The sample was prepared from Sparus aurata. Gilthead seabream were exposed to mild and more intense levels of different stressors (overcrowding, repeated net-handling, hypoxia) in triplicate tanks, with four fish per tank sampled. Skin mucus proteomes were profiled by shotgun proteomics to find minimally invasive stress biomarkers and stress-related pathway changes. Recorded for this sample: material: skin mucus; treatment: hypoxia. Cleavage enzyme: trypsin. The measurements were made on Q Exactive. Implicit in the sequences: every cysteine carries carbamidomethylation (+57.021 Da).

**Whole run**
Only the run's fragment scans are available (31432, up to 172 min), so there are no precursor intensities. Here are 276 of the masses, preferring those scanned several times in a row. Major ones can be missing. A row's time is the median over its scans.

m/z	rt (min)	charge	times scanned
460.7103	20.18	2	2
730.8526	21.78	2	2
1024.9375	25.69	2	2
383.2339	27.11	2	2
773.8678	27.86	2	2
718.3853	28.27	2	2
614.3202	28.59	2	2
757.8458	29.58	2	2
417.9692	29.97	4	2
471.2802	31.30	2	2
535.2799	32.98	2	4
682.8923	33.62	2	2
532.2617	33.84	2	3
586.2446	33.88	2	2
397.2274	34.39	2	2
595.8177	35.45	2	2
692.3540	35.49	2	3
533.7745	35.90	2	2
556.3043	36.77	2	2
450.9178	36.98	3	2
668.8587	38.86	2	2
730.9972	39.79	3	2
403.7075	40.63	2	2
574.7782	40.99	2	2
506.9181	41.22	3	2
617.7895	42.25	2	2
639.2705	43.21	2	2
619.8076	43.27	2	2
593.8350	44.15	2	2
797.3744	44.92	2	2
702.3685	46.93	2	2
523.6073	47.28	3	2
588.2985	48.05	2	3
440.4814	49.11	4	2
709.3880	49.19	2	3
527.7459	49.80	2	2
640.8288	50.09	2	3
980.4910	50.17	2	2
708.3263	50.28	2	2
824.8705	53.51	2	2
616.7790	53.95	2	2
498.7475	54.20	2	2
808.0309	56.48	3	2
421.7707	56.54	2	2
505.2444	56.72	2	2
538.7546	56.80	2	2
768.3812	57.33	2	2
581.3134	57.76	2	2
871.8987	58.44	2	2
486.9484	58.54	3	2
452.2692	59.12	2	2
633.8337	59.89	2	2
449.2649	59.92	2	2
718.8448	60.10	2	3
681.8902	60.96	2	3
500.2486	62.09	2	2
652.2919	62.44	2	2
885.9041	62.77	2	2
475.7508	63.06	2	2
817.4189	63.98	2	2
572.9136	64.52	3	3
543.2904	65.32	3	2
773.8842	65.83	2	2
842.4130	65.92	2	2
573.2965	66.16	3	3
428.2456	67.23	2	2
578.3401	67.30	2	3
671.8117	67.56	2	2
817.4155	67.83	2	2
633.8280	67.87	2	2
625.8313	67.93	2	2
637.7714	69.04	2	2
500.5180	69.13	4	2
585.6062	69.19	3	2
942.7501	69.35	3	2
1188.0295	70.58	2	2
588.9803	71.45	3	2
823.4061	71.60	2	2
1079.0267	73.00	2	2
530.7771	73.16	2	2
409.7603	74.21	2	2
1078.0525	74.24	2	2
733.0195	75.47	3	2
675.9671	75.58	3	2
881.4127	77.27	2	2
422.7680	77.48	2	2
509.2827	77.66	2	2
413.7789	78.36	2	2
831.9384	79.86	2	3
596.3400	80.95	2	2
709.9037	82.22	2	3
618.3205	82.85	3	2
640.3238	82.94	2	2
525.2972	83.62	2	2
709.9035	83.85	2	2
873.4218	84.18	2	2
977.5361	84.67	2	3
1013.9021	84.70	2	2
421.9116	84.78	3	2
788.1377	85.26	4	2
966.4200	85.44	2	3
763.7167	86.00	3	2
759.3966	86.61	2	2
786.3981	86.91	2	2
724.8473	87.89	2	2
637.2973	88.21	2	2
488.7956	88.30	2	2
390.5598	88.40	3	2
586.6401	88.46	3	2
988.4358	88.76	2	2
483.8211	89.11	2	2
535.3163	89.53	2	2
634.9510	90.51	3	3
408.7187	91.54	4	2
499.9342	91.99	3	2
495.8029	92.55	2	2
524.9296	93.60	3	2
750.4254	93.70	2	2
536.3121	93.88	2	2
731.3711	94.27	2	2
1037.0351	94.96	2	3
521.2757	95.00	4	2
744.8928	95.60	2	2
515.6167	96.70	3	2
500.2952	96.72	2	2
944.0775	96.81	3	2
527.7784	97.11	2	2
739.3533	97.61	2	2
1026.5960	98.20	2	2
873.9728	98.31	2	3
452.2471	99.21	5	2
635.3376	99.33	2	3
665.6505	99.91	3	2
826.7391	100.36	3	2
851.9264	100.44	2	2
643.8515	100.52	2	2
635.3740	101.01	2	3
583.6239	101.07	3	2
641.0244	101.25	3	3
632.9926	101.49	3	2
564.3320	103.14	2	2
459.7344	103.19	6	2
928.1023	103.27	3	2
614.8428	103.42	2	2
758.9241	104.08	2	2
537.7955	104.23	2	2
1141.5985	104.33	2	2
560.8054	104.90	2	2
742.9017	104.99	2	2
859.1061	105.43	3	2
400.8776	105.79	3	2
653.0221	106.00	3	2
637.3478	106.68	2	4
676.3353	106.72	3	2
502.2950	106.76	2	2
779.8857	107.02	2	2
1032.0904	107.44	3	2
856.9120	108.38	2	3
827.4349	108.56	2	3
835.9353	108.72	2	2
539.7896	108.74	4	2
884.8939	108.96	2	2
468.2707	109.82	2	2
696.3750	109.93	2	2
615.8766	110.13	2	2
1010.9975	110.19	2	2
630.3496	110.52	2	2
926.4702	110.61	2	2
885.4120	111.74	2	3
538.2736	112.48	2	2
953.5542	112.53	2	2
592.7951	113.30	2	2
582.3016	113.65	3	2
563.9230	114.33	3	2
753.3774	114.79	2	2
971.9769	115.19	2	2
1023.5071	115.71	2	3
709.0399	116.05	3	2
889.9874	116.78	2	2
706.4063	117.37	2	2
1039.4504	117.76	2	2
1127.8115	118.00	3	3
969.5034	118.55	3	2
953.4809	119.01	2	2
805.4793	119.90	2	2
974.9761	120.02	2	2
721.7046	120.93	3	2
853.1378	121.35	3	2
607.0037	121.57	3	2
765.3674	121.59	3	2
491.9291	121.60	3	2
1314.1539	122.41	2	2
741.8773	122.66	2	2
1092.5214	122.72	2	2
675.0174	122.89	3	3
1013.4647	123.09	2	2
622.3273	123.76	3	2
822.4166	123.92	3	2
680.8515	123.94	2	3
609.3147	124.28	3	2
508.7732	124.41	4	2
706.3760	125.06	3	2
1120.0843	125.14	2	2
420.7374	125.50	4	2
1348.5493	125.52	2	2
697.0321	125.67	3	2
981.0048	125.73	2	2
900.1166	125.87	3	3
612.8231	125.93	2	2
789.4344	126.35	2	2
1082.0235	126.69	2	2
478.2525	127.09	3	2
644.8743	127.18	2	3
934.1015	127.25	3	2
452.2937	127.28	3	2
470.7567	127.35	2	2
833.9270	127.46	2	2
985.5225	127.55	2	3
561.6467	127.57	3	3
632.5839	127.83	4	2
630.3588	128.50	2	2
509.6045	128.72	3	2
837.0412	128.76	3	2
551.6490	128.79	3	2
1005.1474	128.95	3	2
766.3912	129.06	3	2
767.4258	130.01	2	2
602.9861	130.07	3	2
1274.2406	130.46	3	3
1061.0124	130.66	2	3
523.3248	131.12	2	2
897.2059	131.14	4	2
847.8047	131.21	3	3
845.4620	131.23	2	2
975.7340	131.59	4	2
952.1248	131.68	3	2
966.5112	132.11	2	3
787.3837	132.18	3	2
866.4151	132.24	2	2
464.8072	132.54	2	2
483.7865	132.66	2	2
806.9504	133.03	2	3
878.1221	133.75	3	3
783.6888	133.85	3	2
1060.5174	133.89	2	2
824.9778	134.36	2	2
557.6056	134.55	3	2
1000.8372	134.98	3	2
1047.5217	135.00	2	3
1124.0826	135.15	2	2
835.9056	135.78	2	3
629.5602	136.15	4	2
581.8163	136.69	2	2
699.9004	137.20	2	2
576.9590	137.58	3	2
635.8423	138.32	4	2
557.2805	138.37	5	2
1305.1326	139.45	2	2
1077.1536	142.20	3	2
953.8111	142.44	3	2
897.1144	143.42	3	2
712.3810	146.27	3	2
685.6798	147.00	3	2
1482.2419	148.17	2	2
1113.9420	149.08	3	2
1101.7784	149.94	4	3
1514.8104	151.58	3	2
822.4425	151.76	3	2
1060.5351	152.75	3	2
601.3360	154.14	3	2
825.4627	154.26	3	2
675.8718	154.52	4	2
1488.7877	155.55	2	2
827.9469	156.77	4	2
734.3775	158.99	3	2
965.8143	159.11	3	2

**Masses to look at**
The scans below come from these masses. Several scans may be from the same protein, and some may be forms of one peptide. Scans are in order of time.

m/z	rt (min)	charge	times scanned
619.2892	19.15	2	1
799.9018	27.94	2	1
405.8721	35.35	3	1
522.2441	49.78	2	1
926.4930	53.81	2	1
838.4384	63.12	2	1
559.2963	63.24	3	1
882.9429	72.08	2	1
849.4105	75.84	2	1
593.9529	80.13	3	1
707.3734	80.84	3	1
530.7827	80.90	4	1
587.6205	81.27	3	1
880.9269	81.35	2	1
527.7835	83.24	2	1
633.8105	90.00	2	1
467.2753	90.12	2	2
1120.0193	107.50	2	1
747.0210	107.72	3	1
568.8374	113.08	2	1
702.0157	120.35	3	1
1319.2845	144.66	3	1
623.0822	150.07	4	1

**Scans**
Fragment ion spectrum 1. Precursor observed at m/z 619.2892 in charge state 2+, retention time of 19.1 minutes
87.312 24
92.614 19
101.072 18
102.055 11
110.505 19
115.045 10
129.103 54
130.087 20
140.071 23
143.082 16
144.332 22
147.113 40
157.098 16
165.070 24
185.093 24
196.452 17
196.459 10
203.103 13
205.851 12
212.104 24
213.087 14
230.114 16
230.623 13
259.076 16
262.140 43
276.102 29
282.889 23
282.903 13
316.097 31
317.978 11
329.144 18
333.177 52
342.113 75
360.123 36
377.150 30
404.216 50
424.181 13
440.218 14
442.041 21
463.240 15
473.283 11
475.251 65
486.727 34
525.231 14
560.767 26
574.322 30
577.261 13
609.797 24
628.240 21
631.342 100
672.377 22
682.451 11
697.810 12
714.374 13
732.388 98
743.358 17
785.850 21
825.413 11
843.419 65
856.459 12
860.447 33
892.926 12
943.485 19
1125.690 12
Fragment annotation:
147.113,y1 +K
262.140,y2 +D
333.177,y3 +A
404.216,y4 +A
475.251,y5 +A
574.322,y6 +V
631.342,y7 +G
732.388,y8 +T
860.447,y9 +Q
129.103,y1-H2O
130.087,y1-NH3
714.374,y8-H2O
843.419,y9-NH3
943.485,y10-CH4SO
213.087,b2-H2O
360.123,b3-H2O
102.055,a1
203.103,a2
143.082,AA internal
157.098,GV internal
212.104,QT-H2O internal
230.114,QT internal
276.102,M[+15.9949]Q internal
329.144,AAAD internal
377.150,TM[+15.9949]Q internal
101.072,imm Q
Proposed peptide: ETM[+15.9949]QTGVAAADK [near certain, 99%]
Protein: Porphobilinogen deaminase (HMBS, A0A671UJS0)

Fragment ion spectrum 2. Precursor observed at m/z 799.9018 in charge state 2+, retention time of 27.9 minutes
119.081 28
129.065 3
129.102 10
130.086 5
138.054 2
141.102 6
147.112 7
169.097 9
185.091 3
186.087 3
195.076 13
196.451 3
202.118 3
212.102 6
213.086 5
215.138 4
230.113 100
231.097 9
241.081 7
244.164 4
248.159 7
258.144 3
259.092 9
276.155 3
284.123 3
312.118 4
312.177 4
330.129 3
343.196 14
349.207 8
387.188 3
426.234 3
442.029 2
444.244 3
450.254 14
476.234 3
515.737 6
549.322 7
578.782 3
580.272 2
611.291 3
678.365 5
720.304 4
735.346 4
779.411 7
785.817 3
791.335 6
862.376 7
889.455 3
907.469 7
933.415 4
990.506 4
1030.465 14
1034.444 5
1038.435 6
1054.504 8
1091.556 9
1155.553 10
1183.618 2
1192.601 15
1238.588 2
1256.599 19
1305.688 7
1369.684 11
Fragment annotation:
147.112,y1 +K
248.159,y2 +T
349.207,y3 +T
450.254,y4 +T
549.322,y5 +V
678.365,y6 +E
779.411,y7 +T
907.469,y8 +Q
1054.504,y9 +M[+15.9949]
1155.553,y10 +T
1256.599,y11 +T
1369.684,y12 +I
230.113,b2 +TQ
343.196,b3 +I
444.244,b4 +T
129.102,y1-H2O
130.086,y1-NH3
889.455,y8-H2O
990.506,y9-CH4SO
1091.556,y10-CH4SO
1192.601,y11-CH4SO
1238.588,y11-H2O
1305.688,y12-CH4SO
212.102,b2-H2O
213.086,b2-NH3
426.234,b4-H2O
202.118,a2
215.138,IT internal
231.097,TE internal
Proposed peptide: TQITTM[+15.9949]QTEVTTTK [near certain, 99%]
Protein: POF1B helix-loop-helix domain-containing protein (pof1b, A0A671VT07)

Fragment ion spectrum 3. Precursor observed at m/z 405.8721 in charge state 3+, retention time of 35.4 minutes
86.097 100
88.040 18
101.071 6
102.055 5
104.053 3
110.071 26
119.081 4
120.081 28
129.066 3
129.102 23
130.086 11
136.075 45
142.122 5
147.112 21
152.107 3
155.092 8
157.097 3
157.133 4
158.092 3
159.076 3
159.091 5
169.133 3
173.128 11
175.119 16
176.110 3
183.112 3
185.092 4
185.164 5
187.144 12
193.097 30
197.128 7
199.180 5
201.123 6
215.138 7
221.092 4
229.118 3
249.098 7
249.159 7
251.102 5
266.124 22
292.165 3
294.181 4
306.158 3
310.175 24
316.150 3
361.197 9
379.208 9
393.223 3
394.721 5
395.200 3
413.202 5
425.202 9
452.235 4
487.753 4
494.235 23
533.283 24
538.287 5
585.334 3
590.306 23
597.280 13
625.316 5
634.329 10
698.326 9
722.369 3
Fragment annotation:
147.112,y1 +K
310.175,y2 +Y
425.202,y3 +D
538.287,y4 +I
625.316,y5 +S
722.369,y6 +P
266.124,b2 +HQ
379.208,b3 +L
494.235,b4 +D
129.102,y1-H2O
130.086,y1-NH3
292.165,y2-H2O
249.098,b2-NH3
361.197,b3-H2O
157.097,PS-CO internal
173.128,SI-CO internal
183.112,SI-H2O internal
185.092,PS internal
201.123,SI internal
229.118,LD internal
316.150,SID internal
413.202,LDPS internal
86.097,imm L/I
88.040,imm D
101.071,imm Q
110.071,imm H
136.075,imm Y
Proposed peptide: HQLDPSIDYK [near certain, 99%]
Protein: POF1B helix-loop-helix domain-containing protein (pof1b, A0A671VT07)

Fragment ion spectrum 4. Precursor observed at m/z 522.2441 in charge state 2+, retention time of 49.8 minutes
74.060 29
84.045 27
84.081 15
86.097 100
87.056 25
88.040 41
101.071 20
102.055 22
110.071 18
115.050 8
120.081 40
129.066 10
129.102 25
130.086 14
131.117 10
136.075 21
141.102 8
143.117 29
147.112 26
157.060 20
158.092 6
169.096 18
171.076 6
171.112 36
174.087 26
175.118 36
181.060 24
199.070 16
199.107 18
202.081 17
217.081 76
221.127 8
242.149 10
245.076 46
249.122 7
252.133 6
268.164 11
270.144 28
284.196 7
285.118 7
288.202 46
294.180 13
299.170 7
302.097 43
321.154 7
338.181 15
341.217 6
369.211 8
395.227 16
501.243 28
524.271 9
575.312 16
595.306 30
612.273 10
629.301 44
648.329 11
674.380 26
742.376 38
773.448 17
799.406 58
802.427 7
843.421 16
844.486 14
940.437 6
Fragment annotation:
175.118,y1 +R
338.181,y2 +Y
501.243,y3 +Y
629.301,y4 +Q
799.406,y6 +GL
245.076,b2 +DE
302.097,b3 +G
158.092,y1-NH3
321.154,y2-NH3
612.273,y4-NH3
88.040,a1
217.081,a2
143.117,GL-CO internal
171.112,GL internal
242.149,LQ internal
299.170,GLQ internal
84.045,imm E-H2O
86.097,imm L/I
101.071,imm Q
102.055,imm E
136.075,imm Y
Proposed peptide: DEGLQYYR [near certain, 99%]
Protein: Pyruvate dehydrogenase E1 component subunit alpha (pdha1a, A0A671TQF2)
Another precursor seems to contribute: TPAVVTADLR, 2+, precursor 521.80. Ions: b2 199.107, b3 270.144, y2 288.202, b4 369.211, y5 575.312, y6 674.380, y7 773.448, y8 844.486

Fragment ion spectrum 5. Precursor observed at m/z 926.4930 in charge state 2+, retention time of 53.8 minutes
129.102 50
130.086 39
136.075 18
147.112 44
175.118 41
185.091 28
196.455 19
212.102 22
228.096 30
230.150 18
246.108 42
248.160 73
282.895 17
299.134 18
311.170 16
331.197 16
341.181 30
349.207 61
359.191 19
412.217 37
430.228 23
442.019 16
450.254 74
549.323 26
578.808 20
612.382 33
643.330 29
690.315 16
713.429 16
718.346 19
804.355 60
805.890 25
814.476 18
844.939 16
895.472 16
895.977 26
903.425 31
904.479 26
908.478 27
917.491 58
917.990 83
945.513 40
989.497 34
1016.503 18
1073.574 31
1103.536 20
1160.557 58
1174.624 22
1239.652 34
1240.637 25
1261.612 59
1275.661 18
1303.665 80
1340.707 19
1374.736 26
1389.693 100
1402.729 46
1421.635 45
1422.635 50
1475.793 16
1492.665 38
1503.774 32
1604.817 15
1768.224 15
Against scan 2, the neutral mass is about 253.18 Da heavier. The peaks in common include that scan's y1, y2, y3, y4 and y5.
Fragment annotation:
147.112,y1 +K
248.160,y2 +T
349.207,y3 +T
450.254,y4 +T
549.323,y5 +V
612.382,b5
713.429,b6 +T
814.476,b7 +T
945.513,b8 +M
1073.574,b9 +Q
1174.624,b10 +T
1303.665,b11 +E
1402.729,b12 +V
1503.774,b13 +T
1604.817,b14 +T
129.102,y1-H2O
130.086,y1-NH3
230.150,y2-H2O
331.197,y3-H2O
578.808,b10-H2O 2+
643.330,b11-H2O 2+
1275.661,a11
1374.736,a12
917.491,precursor-H2O 2+
917.990,precursor-H2O 2+ iso1
Proposed peptide: LRTQITTMQTEVTTTK [near certain, 99%]
Protein: POF1B helix-loop-helix domain-containing protein (pof1b, A0A671VT07)

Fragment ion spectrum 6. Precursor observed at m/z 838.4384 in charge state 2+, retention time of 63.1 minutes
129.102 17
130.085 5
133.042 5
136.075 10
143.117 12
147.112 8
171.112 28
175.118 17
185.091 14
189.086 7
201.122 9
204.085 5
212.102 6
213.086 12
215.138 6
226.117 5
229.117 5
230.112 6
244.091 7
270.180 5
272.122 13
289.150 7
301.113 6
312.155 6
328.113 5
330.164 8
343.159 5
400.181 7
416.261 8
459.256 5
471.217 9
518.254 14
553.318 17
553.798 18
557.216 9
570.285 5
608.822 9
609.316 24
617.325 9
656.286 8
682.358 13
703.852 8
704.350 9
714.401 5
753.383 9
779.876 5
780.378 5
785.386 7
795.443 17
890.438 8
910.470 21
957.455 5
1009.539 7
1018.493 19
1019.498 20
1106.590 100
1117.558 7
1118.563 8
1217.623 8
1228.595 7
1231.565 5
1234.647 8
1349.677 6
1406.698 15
Fragment annotation:
175.118,y1 +R
416.261,y3 +QI
553.318,y4 +H
682.358,y5 +E
795.443,y6 +I
910.470,y7 +D
1009.539,y8 +V
1106.590,y9 +P
553.798,y9 2+
1234.647,y10 +Q
1349.677,y11 +D
1406.698,y12 +G
703.852,y12 2+
753.383,y13 2+ +V
171.112,b2 +VA
270.180,b3 +V
570.285,b6 +GDQ
1217.623,y10-NH3
608.822,y10-H2O 2+
609.316,y10-NH3 2+
143.117,a2
201.122,DI-CO internal
226.117,QP internal
229.117,DI internal
244.091,DQ internal
272.122,VGD internal
301.113,GDQ internal
312.155,PVD internal
343.159,AVGD internal
400.181,VGDQ internal
704.350,y12 2+ iso1
Proposed peptide: VAVGDQPVDIEHQIR [near certain, 99%]
Protein: Dynamin-2 (DNM2, A0A671YUL6)

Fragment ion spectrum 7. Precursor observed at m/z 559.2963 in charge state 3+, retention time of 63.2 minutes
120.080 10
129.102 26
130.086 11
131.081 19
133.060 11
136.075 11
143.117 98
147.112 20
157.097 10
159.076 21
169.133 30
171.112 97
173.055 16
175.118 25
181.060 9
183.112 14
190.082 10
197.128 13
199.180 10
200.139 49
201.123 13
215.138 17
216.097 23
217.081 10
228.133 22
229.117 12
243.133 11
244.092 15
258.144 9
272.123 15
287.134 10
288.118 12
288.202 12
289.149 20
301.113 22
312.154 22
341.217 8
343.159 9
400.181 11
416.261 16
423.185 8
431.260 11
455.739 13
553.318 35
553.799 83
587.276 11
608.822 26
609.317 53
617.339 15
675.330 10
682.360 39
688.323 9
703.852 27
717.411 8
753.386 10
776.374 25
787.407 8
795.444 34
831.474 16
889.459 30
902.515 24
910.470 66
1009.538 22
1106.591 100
The same neutral mass as scan 6, in a different charge state and at about the same time. Recurring here: that scan's y5, y6, y7, y8, y9, y9 2+, y12 2+ and y13 2+.
Fragment annotation:
175.118,y1 +R
288.202,y2 +I
416.261,y3 +Q
553.318,y4 +H
682.360,y5 +E
795.444,y6 +I
910.470,y7 +D
455.739,y7 2+
1009.538,y8 +V
1106.591,y9 +P
553.799,y9 2+
703.852,y12 2+ +GDQ
753.386,y13 2+ +V
171.112,b2 +VA
608.822,y10-H2O 2+
609.317,y10-NH3 2+
143.117,a2
129.102,VG-CO internal
157.097,VG internal
169.133,PV-CO internal
173.055,GD internal
197.128,PV internal
201.123,DI-CO internal
215.138,IE-CO internal
216.097,DQ-CO internal
228.133,AVG internal
229.117,DI internal
243.133,IE internal
244.092,DQ internal
272.123,VGD internal
301.113,GDQ internal
312.154,PVD internal
343.159,AVGD internal
400.181,VGDQ internal
Proposed peptide: VAVGDQPVDIEHQIR [near certain, 99%]
Protein: Dynamin-2 (DNM2, A0A671YUL6)

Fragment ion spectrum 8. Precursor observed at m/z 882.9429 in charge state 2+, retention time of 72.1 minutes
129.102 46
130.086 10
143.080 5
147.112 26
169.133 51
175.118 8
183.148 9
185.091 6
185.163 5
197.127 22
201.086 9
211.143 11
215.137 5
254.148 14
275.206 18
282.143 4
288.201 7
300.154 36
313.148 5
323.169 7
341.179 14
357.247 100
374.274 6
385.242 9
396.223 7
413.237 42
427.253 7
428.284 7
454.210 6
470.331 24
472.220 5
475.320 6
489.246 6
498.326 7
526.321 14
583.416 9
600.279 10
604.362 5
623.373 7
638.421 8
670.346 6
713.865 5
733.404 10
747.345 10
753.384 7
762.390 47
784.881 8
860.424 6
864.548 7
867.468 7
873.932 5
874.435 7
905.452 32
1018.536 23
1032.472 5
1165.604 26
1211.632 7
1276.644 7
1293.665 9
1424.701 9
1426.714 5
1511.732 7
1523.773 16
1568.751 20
Fragment annotation:
147.112,y1 +K
275.206,y2 +K
374.274,y3 +V
475.320,y4 +T
604.362,y5 +E
733.404,y6 +E
905.452,y8 +GD
1018.536,y9 +L
1165.604,y10 +F
1293.665,y11 +Q
1424.701,y12 +M
1511.732,y13 +S
1568.751,y14 +G
784.881,y14 2+
197.127,b2 +PV
254.148,b3 +G
341.179,b4 +S
472.220,b5 +M
600.279,b6 +Q
747.345,b7 +F
860.424,b8 +L
1032.472,b10 +GD
129.102,y1-H2O
130.086,y1-NH3
357.247,y3-NH3
1276.644,y11-NH3
323.169,b4-H2O
454.210,b5-H2O
169.133,a2
873.932,precursor-H2O 2+
874.435,precursor-NH3 2+
Proposed peptide: PVGSMQFLGDEETVKK [near certain, 99%]
Protein: Phosphoglycerate mutase (pgam1b, A0A671TEY4)

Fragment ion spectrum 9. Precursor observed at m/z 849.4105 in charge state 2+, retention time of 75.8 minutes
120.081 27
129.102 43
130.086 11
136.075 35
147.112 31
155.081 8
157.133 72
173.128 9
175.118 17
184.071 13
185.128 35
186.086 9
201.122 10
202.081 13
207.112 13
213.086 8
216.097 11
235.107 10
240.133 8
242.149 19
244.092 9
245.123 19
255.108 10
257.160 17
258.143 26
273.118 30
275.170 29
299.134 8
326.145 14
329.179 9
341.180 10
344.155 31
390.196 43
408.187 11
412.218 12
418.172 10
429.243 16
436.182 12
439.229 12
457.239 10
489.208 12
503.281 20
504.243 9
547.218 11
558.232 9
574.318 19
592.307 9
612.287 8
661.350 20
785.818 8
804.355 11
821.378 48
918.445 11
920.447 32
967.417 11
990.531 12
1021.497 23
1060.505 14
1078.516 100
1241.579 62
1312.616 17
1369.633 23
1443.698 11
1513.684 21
Fragment annotation:
147.112,y1 +K
275.170,y2 +Q
390.196,y3 +D
503.281,y4 +I
574.318,y5 +A
661.350,y6 +S
821.378,y7 +C
920.447,y8 +V
1021.497,y9 +T
1078.516,y10 +G
1241.579,y11 +Y
1312.616,y12 +A
1369.633,y13 +G
1513.684,y15 +GS
185.128,b2 +AI
242.149,b3 +G
329.179,b4 +S
457.239,b6 +GA
129.102,y1-H2O
130.086,y1-NH3
257.160,y2-H2O
258.143,y2-NH3
804.355,y7-NH3
1060.505,y10-H2O
612.287,y11-H2O 2+
439.229,b6-H2O
157.133,a2
429.243,a6
173.128,TV-CO internal
184.071,GSG-H2O internal
201.122,TV internal
202.081,GSG internal
207.112,AY-CO internal
216.097,SGA internal
235.107,AY internal
244.092,DQ internal
273.118,GSGA internal
418.172,GTVC internal
136.075,imm Y
Proposed peptide: AIGSGAYGTVCSAIDQK [near certain, 99%]
Protein: mitogen-activated protein kinase (zgc:171775, A0A671U8S3)

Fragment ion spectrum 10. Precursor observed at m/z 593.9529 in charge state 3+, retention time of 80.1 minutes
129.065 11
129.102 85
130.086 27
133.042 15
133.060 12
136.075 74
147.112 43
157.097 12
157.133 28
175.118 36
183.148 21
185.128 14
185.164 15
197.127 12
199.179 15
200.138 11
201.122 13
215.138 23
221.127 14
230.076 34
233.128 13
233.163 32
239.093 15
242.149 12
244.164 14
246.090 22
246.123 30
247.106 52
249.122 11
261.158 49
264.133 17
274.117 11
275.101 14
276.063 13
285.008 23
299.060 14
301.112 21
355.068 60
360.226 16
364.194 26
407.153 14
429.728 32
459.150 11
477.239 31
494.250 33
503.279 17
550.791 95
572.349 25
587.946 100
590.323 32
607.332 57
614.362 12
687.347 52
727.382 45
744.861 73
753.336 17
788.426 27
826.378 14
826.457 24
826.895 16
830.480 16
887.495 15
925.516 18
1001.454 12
Fragment annotation:
175.118,y1 +R
429.728,y7 2+
494.250,y8 2+ +E
550.791,y9 2+ +L
607.332,y10 2+ +L
687.347,y11 2+ +C
744.861,y12 2+ +D
407.153,b3 +QYD
274.117,b2-H2O
275.101,b2-NH3
264.133,a2
587.946,precursor-H2O 3+
133.042,imm C(cam)
136.075,imm Y
Proposed peptide: QYDCLLEAVRENNR [near certain, 99%]
Protein: POF1B helix-loop-helix domain-containing protein (pof1b, A0A671VT07)

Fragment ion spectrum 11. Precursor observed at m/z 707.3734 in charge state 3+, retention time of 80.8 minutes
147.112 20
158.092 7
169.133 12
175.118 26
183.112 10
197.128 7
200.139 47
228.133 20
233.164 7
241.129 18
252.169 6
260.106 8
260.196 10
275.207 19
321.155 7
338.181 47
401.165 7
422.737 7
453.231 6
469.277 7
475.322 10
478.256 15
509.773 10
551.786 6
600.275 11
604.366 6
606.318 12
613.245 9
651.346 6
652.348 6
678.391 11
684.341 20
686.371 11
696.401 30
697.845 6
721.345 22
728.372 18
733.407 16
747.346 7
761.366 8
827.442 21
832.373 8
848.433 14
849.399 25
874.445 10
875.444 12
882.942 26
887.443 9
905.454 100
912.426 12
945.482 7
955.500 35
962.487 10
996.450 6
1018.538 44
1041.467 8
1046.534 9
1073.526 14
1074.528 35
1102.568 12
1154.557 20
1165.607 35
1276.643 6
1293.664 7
Against scan 8, the neutral mass is about 355.23 Da heavier. The peaks in common include that scan's y2, y4, y5, y6, y8, y9, y10 and y11. Shifted by that mass: scan 8's b4 to 696.401 (b7 here), b5 to 827.442 (b8 here), b6 to 955.500 (b9 here), b7 to 1102.568 (b10 here).
Fragment annotation:
147.112,y1 +K
275.207,y2 +K
475.322,y4 +TV
604.366,y5 +E
733.407,y6 +E
848.433,y7 +D
905.454,y8 +G
453.231,y8 2+
1018.538,y9 +L
509.773,y9 2+
1165.607,y10 +F
1293.664,y11 +Q
882.942,y16 2+
228.133,b2 +NL
696.401,b7
827.442,b8 +M
955.500,b9 +Q
478.256,b9 2+
1102.568,b10 +F
551.786,b10 2+
887.443,y8-H2O
1276.643,y11-NH3
678.391,b7-H2O
200.139,a2
169.133,PV-CO internal
197.128,PV internal
260.106,MQ internal
600.275,PVGSMQ internal
Proposed peptide: NLKPVGSMQFLGDEETVKK [near certain, 99%]
Protein: Phosphoglycerate mutase (pgam1b, A0A671TEY4)

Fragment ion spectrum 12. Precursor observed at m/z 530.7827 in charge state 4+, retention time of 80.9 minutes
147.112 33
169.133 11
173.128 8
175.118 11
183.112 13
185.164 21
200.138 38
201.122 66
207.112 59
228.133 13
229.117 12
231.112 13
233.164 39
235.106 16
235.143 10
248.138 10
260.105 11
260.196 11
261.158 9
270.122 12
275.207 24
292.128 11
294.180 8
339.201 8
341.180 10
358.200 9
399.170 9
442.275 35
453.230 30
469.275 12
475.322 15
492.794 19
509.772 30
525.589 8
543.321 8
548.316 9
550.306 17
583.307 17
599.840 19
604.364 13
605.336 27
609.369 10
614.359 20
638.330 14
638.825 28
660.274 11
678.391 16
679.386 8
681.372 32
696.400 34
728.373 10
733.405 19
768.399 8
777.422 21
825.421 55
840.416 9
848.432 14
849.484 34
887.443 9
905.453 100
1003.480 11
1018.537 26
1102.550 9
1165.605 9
Same neutral mass as scan 11, in a different charge state and at about the same time. Recurring here: scan 11's y5, y6, y7, y8, y8 2+, y9, y9 2+ and y10.
Fragment annotation:
147.112,y1 +K
275.207,y2 +K
475.322,y4 +TV
604.364,y5 +E
733.405,y6 +E
848.432,y7 +D
905.453,y8 +G
453.230,y8 2+
1018.537,y9 +L
509.772,y9 2+
1165.605,y10 +F
583.307,y10 2+
228.133,b2 +NL
609.369,b6
696.400,b7 +S
358.200,y6-H2O 2+
887.443,y8-H2O
638.330,y11-H2O 2+
638.825,y11-NH3 2+
339.201,b3-NH3
678.391,b7-H2O
200.138,a2
173.128,TV-CO internal
183.112,TV-H2O internal
201.122,TV internal
233.164,FL-CO internal
260.105,MQ internal
261.158,FL internal
341.180,PVGS internal
Proposed peptide: NLKPVGSMQFLGDEETVKK [near certain, 99%]
Protein: Phosphoglycerate mutase (pgam1b, A0A671TEY4)

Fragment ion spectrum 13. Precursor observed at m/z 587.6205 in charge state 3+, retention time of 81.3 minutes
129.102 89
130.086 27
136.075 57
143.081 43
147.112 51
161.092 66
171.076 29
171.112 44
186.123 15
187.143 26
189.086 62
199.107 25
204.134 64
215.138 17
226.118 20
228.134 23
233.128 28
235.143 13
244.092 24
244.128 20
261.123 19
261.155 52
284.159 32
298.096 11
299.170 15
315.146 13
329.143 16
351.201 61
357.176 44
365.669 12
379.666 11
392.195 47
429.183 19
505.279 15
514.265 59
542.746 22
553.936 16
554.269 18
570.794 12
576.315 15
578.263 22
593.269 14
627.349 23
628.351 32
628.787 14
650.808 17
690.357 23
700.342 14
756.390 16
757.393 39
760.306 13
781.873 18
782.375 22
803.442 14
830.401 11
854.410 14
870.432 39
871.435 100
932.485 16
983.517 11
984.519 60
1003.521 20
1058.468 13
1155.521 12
Fragment annotation:
147.112,y1 +K
261.155,y2 +N
392.195,y3 +M
505.279,y4 +I
576.315,y5 +A
690.357,y6 +N
803.442,y7 +L
932.485,y8 +E
1003.521,y9 +A
570.794,y10 2+ +H
650.808,y11 2+ +C
700.342,y12 2+ +V
781.873,y13 2+ +Y
830.401,y14 2+ +P
553.936,y14 3+
199.107,b2 +TP
379.666,b6 2+
593.269,b10 2+
628.787,b11 2+ +A
129.102,y1-H2O
130.086,y1-NH3
244.128,y2-NH3
171.112,a2
299.170,LNA internal
357.176,ELN internal
136.075,imm Y
554.269,y14 3+ iso1
782.375,y13 2+ iso1
Proposed peptide: TPYVCHAELNAIMNK [near certain, 99%]
Protein: Deoxycytidylate deaminase (A0A671VX37)

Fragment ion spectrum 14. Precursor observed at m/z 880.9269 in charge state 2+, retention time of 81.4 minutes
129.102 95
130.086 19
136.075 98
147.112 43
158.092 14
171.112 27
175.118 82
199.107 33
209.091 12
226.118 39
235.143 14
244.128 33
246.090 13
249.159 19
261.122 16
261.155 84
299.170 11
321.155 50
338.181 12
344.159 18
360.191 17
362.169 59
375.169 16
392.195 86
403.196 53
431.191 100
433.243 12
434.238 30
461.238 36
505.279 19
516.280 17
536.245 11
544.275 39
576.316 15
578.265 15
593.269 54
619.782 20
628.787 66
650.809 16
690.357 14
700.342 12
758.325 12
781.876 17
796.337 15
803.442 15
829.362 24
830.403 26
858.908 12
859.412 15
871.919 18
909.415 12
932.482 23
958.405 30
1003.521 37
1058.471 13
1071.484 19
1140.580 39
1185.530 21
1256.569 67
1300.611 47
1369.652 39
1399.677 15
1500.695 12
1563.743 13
The same neutral mass as scan 13, in a different charge state and at about the same time. Shared peaks include scan 13's y6, y7, y8, y9, y11 2+, y12 2+, y13 2+ and y14 2+.
Fragment annotation:
147.112,y1 +K
261.155,y2 +N
392.195,y3 +M
505.279,y4 +I
576.316,y5 +A
690.357,y6 +N
803.442,y7 +L
932.482,y8 +E
1003.521,y9 +A
1140.580,y10 +H
1300.611,y11 +C
650.809,y11 2+
1399.677,y12 +V
700.342,y12 2+
781.876,y13 2+ +Y
830.403,y14 2+ +P
199.107,b2 +TP
362.169,b3 +Y
461.238,b4 +V
758.325,b6 +CH
829.362,b7 +A
958.405,b8 +E
1071.484,b9 +L
536.245,b9 2+
1185.530,b10 +N
593.269,b10 2+
1256.569,b11 +A
628.787,b11 2+
1369.652,b12 +I
1500.695,b13 +M
129.102,y1-H2O
130.086,y1-NH3
244.128,y2-NH3
375.169,y3-NH3
344.159,b3-H2O
619.782,b11-H2O 2+
171.112,a2
433.243,a4
871.919,precursor-H2O 2+
246.090,MN internal
261.122,PY internal
299.170,LNA internal
360.191,PYV internal
136.075,imm Y
Proposed peptide: TPYVCHAELNAIMNK [near certain, 99%]
Protein: Deoxycytidylate deaminase (A0A671VX37)

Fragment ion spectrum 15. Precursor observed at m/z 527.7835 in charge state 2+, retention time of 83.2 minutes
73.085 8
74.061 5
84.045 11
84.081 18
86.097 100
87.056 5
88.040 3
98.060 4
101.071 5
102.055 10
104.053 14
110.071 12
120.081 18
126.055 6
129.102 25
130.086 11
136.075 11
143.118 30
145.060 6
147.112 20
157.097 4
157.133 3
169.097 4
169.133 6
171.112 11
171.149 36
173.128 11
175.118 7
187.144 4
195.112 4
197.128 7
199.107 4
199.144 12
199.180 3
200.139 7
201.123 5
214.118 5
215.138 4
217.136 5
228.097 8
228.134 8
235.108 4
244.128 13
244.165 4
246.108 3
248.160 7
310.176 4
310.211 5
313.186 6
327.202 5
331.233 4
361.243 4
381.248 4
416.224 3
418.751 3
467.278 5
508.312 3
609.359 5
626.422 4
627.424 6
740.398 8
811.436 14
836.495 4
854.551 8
Fragment annotation:
147.112,y1 +K
248.160,y2 +T
361.243,y3 +L
508.312,y4 +F
609.359,y5 +T
740.398,y6 +M
811.436,y7 +A
145.060,b2 +SG
244.128,b3 +V
129.102,y1-H2O
130.086,y1-NH3
228.134,GVA internal
74.061,imm T
84.081,imm K-NH3
86.097,imm L/I
104.053,imm M
120.081,imm F
Proposed peptide: SGVAMTFLTK [near certain, 99%]
Protein: Probable ATP-dependent RNA helicase DDX23 (DDX23, A0A671VTA5)

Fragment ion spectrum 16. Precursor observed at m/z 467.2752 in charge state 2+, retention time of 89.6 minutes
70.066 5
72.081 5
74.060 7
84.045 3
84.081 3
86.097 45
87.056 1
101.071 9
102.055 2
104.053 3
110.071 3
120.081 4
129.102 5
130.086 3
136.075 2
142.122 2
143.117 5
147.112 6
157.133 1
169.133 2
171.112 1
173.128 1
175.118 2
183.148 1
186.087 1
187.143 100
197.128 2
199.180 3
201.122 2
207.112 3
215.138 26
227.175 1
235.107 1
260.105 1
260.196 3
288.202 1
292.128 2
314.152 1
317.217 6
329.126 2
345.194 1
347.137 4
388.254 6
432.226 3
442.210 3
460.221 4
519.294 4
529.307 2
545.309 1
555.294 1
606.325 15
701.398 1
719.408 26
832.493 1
Fragment annotation:
147.112,y1 +K
260.196,y2 +I
317.217,y3 +G
388.254,y4 +A
519.294,y5 +M
606.325,y6 +S
719.408,y7 +L
832.493,y8 +L
215.138,b2 +TL
129.102,y1-H2O
130.086,y1-NH3
701.398,y7-H2O
197.128,b2-H2O
74.060,a1
187.143,a2
143.117,GI-CO internal
171.112,GI internal
173.128,LS-CO internal
199.180,LL-CO internal
201.122,LS internal
227.175,LL internal
260.105,MAG internal
347.137,SMAG internal
84.081,imm K-NH3
86.097,imm L/I
104.053,imm M
Proposed peptide: TLLSMAGIK [near certain, 99%]
Protein: Deoxycytidylate deaminase (A0A671VX37)

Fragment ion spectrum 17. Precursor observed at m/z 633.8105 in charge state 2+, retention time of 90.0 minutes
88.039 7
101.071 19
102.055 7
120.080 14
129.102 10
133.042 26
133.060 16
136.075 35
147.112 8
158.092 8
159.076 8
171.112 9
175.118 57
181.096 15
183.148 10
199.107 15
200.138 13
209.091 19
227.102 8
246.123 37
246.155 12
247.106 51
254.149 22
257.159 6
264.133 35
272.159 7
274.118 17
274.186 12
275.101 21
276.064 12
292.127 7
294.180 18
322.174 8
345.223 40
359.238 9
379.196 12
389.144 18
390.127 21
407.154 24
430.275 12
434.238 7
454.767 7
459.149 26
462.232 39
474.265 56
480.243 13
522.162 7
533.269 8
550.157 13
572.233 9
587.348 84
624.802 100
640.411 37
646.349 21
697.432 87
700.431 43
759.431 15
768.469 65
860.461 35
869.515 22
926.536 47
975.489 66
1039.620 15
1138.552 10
Relative to scan 10, the neutral mass is about 513.23 Da lighter. The peaks in common include that scan's b3 and y1. Moved by the same mass, divided by the ion's charge: scan 10's y9 2+ to 294.180 (y5 2+ here).
Fragment annotation:
175.118,y1 +R
274.186,y2 +V
345.223,y3 +A
474.265,y4 +E
587.348,y5 +L
294.180,y5 2+
700.431,y6 +L
860.461,y7 +C
975.489,y8 +D
1138.552,y9 +Y
292.127,b2 +QY
407.154,b3 +D
158.092,y1-NH3
257.159,y2-NH3
274.118,b2-H2O
275.101,b2-NH3
389.144,b3-H2O
390.127,b3-NH3
550.157,b4-NH3
101.071,a1
264.133,a2
624.802,precursor-H2O 2+
171.112,AV internal
276.064,DC internal
88.039,imm D
102.055,imm E
133.042,imm C(cam)
136.075,imm Y
Proposed peptide: QYDCLLEAVR [near certain, 99%]
Protein: POF1B helix-loop-helix domain-containing protein (pof1b, A0A671VT07)
Another precursor seems to contribute: EPLGTAGPLALAR, 2+, precursor 633.36. Ions: b2 227.102, y2 246.155, y3 359.238, y4 430.275, y6 640.411, y7 697.432, y8 768.469, y9 869.515, y10 926.536, y11 1039.620

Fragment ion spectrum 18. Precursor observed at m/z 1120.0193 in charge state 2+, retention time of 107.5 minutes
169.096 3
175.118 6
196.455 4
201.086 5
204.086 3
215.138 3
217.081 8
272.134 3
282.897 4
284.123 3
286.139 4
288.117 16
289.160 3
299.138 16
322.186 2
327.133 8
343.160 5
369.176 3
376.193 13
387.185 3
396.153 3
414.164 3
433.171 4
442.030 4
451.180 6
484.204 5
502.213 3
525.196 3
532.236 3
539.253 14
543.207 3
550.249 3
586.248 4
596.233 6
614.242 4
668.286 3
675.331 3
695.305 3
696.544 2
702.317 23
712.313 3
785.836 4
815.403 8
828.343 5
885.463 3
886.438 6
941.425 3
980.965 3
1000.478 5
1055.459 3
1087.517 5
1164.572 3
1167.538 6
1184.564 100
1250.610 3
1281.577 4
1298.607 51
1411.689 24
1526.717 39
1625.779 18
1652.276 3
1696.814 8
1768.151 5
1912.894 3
Fragment annotation:
175.118,y1 +R
289.160,y2 +N
376.193,y3 +S
539.253,y4 +Y
702.317,y5 +Y
815.403,y6 +I
886.438,y7 +A
1000.478,y8 +N
1087.517,y9 +S
1184.564,y10 +P
1298.607,y11 +N
1411.689,y12 +L
1526.717,y13 +D
1625.779,y14 +V
1696.814,y15 +A
1912.894,y17 +SE
327.133,b2 +YY
414.164,b3 +S
543.207,b4 +E
614.242,b5 +A
828.343,b7 +VD
941.425,b8 +L
1055.459,b9 +N
272.134,y2-NH3
1167.538,y10-NH3
1281.577,y11-NH3
396.153,b3-H2O
525.196,b4-H2O
596.233,b5-H2O
695.305,b6-H2O
299.138,a2
586.248,a5
201.086,EA internal
217.081,SE internal
286.139,AVD internal
288.117,SEA internal
343.160,DLN internal
387.185,SEAV internal
451.180,YSEA internal
Proposed peptide: YYSEAVDLNPSNAIYYSNR [near certain, 99%]
Protein: Serine/threonine-protein phosphatase (PPP5C, A0A671WSR5)

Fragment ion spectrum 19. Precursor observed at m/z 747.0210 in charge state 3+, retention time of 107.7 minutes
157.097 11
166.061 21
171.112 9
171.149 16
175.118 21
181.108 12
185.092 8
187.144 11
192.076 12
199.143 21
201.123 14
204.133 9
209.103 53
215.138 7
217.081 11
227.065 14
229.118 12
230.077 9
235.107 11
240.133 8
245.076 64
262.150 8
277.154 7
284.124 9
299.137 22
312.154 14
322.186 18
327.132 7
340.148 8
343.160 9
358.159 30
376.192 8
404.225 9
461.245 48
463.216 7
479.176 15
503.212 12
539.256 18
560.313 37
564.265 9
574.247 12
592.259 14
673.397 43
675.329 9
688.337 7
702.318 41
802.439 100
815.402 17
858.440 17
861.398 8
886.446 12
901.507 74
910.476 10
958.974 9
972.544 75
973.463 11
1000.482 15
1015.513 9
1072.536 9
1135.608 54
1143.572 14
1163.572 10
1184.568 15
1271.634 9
The same neutral mass as scan 18, at another charge and at about the same time. Shared peaks include scan 18's y1, y3, y4, y5, y6, y7, y8 and y10.
Fragment annotation:
175.118,y1 +R
376.192,y3 +SN
539.256,y4 +Y
702.318,y5 +Y
815.402,y6 +I
886.446,y7 +A
1000.482,y8 +N
1184.568,y10 +PS
327.132,b2 +YY
299.137,a2
Proposed peptide: YYSEAVDLNPSNAIYYSNR [very likely, 90%]
Protein: Serine/threonine-protein phosphatase (PPP5C, A0A671WSR5)

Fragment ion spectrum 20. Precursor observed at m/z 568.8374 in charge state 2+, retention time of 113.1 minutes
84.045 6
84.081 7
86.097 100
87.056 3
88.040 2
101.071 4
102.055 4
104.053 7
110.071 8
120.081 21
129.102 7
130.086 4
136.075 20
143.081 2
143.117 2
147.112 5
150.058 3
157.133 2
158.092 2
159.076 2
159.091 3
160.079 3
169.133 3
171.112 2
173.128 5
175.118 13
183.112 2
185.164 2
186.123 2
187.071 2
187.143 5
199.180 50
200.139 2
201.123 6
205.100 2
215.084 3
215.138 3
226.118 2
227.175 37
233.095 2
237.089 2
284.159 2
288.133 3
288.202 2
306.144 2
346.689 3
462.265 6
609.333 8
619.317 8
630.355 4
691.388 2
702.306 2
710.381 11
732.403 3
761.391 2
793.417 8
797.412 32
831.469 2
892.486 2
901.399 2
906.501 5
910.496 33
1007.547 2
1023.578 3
Fragment annotation:
175.118,y1 +R
288.202,y2 +L
462.265,y4 +SS
609.333,y5 +F
710.381,y6 +T
797.412,y7 +S
910.496,y8 +L
1023.578,y9 +L
227.175,b2 +LL
158.092,y1-NH3
346.689,y6-H2O 2+
892.486,y8-H2O
199.180,a2
173.128,LS-CO internal
183.112,LS-H2O internal
201.123,LS internal
86.097,imm L/I
120.081,imm F
Proposed peptide: LLLSTFSSLR [near certain, 99%]
Protein: POF1B helix-loop-helix domain-containing protein (pof1b, A0A671VT07)

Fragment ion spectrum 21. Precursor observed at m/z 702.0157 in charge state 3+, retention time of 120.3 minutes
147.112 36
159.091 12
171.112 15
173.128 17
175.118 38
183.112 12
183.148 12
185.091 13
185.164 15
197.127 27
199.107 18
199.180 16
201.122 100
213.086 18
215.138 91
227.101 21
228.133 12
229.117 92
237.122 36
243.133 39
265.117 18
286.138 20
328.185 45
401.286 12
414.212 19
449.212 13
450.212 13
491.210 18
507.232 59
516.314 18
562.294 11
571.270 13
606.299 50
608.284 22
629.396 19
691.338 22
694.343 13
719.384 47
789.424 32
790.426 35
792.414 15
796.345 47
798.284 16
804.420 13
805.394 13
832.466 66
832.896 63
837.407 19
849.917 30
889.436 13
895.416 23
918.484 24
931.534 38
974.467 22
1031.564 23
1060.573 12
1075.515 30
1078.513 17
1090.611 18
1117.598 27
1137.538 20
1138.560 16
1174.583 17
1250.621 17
Fragment annotation:
147.112,y1 +K
608.284,y6
796.345,y8 +GM
895.416,y9 +V
1137.538,y11 +EI
1250.621,y12 +L
694.343,y13 2+ +H
849.917,y16 2+ +PDV
243.133,b2 +EL
1078.513,b9-H2O
215.138,a2
449.212,PDVH internal
562.294,PDVHL internal
691.338,PDVHLE internal
Proposed peptide: ELYPDVHLEIVGMSTTGDK [near certain, 99%]
Protein: Porphobilinogen deaminase (HMBS, A0A671UJS0)

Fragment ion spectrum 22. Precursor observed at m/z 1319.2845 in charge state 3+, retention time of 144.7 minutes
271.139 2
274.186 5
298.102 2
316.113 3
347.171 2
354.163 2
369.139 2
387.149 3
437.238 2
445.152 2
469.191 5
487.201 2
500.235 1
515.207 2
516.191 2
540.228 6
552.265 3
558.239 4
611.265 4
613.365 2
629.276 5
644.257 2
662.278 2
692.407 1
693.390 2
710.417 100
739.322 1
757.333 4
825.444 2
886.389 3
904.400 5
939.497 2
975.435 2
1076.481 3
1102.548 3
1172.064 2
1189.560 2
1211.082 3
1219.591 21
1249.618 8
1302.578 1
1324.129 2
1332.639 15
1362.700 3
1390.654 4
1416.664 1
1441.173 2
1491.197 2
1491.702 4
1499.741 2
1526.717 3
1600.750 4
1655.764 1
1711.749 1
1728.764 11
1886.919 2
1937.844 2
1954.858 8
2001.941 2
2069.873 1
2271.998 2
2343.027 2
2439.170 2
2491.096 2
Fragment annotation:
274.186,y2 +VR
613.365,y5 +PLE
710.417,y6 +P
825.444,y7 +D
1102.548,y9 +YN
1249.618,y10 +F
1362.700,y11 +I
1886.919,y15
2001.941,y16 +D
1219.591,y20 2+
1332.639,y22 2+ +PE
1491.197,y25 2+ +TTD
1526.717,y26 2+ +A
487.201,b4
558.239,b5 +A
629.276,b6 +A
757.333,b7 +Q
904.400,b8 +F
975.435,b9 +A
1076.481,b10 +T
2343.027,b21
692.407,y6-H2O
693.390,y6-NH3
1211.082,y20-NH3 2+
1324.129,y22-NH3 2+
1655.764,y28-NH3 2+
354.163,b3-H2O
469.191,b4-H2O
540.228,b5-H2O
611.265,b6-H2O
739.322,b7-H2O
886.389,b8-H2O
1937.844,b18-NH3
1711.749,b30-H2O 2+
271.139,AAQ internal
298.102,EDA-H2O internal
316.113,EDA internal
347.171,AQF internal
387.149,EDAA internal
437.238,EPPL internal
552.265,PPLED internal
1491.702,y25 2+ iso1
Proposed peptide: EIEDAAQFATTDPEPPLEDLCNHIFYNDPPLEVR [near certain, 99%]
Protein: Pyruvate dehydrogenase E1 component subunit alpha (pdha1a, A0A671TQF2)

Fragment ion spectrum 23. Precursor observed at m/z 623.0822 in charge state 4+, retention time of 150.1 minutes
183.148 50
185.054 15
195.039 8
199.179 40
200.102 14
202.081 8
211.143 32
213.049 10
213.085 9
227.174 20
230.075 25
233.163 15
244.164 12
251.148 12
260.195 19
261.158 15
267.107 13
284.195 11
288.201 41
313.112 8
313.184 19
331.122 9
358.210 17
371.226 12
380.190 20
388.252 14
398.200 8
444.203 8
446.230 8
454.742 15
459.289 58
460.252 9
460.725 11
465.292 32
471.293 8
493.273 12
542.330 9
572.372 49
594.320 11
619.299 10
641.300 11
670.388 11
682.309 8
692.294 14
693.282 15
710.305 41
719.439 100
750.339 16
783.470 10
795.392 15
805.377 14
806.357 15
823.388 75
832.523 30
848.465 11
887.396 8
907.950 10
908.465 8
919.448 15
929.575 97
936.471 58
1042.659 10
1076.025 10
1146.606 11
Fragment annotation:
288.201,y2 +LR
619.299,y5 +SED
750.339,y6 +M
887.396,y7 +H
444.203,y7 2+
907.950,y15 2+
227.174,b2 +LL
199.179,a2
Proposed peptide: LLLSTFSSLREELLHMSEDLR [very likely, 90%]
Protein: POF1B helix-loop-helix domain-containing protein (pof1b, A0A671VT07)

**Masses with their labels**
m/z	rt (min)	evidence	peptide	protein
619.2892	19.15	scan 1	ETM[+15.9949]QTGVAAADK	HMBS
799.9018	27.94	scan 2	TQITTM[+15.9949]QTEVTTTK	pof1b
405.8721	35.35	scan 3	HQLDPSIDYK	pof1b
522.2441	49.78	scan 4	DEGLQYYR	pdha1a
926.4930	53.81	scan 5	LRTQITTMQTEVTTTK	pof1b
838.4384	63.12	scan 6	VAVGDQPVDIEHQIR	DNM2
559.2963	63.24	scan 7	VAVGDQPVDIEHQIR	DNM2
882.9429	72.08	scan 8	PVGSMQFLGDEETVKK	pgam1b
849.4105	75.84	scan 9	AIGSGAYGTVCSAIDQK	mitogen-activated protein kinase (A0A671U8S3)
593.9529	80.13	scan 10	QYDCLLEAVRENNR	pof1b
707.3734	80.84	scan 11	NLKPVGSMQFLGDEETVKK	pgam1b
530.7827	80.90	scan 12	NLKPVGSMQFLGDEETVKK	pgam1b
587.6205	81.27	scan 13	TPYVCHAELNAIMNK	Deoxycytidylate deaminase (A0A671VX37)
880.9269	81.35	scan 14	TPYVCHAELNAIMNK	Deoxycytidylate deaminase (A0A671VX37)
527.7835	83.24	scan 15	SGVAMTFLTK	DDX23
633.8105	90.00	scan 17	QYDCLLEAVR	pof1b
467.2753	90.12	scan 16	TLLSMAGIK	Deoxycytidylate deaminase (A0A671VX37)
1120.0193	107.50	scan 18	YYSEAVDLNPSNAIYYSNR	PPP5C
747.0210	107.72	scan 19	YYSEAVDLNPSNAIYYSNR	PPP5C
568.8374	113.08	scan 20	LLLSTFSSLR	pof1b
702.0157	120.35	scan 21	ELYPDVHLEIVGMSTTGDK	HMBS
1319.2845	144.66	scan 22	EIEDAAQFATTDPEPPLEDLCNHIFYNDPPLEVR	pdha1a
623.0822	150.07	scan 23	LLLSTFSSLREELLHMSEDLR	pof1b

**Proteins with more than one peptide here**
- Scans 1 and 21: 2 peptides of Porphobilinogen deaminase (HMBS, A0A671UJS0). These scans cover residues 43-61 and 292-303 of its 361 residues.
- Scans 2, 3, 5, 10, 17, 20 and 23: 7 peptides of POF1B helix-loop-helix domain-containing protein (pof1b, A0A671VT07). These scans cover residues 36-45, 83-103, 125-138 and 231-246 of its 348 residues.
- Scans 4 and 22: 2 peptides of Pyruvate dehydrogenase E1 component subunit alpha (pdha1a, A0A671TQF2). These scans cover residues 72-79 and 358-391 of its 403 residues.
- Scans 8, 11 and 12: 2 peptides of Phosphoglycerate mutase (pgam1b, A0A671TEY4). These scans cover residues 223-241 of its 254 residues.
- Scans 13, 14 and 16: 2 peptides of Deoxycytidylate deaminase (A0A671VX37). These scans cover residues 82-96 and 146-154 of its 187 residues.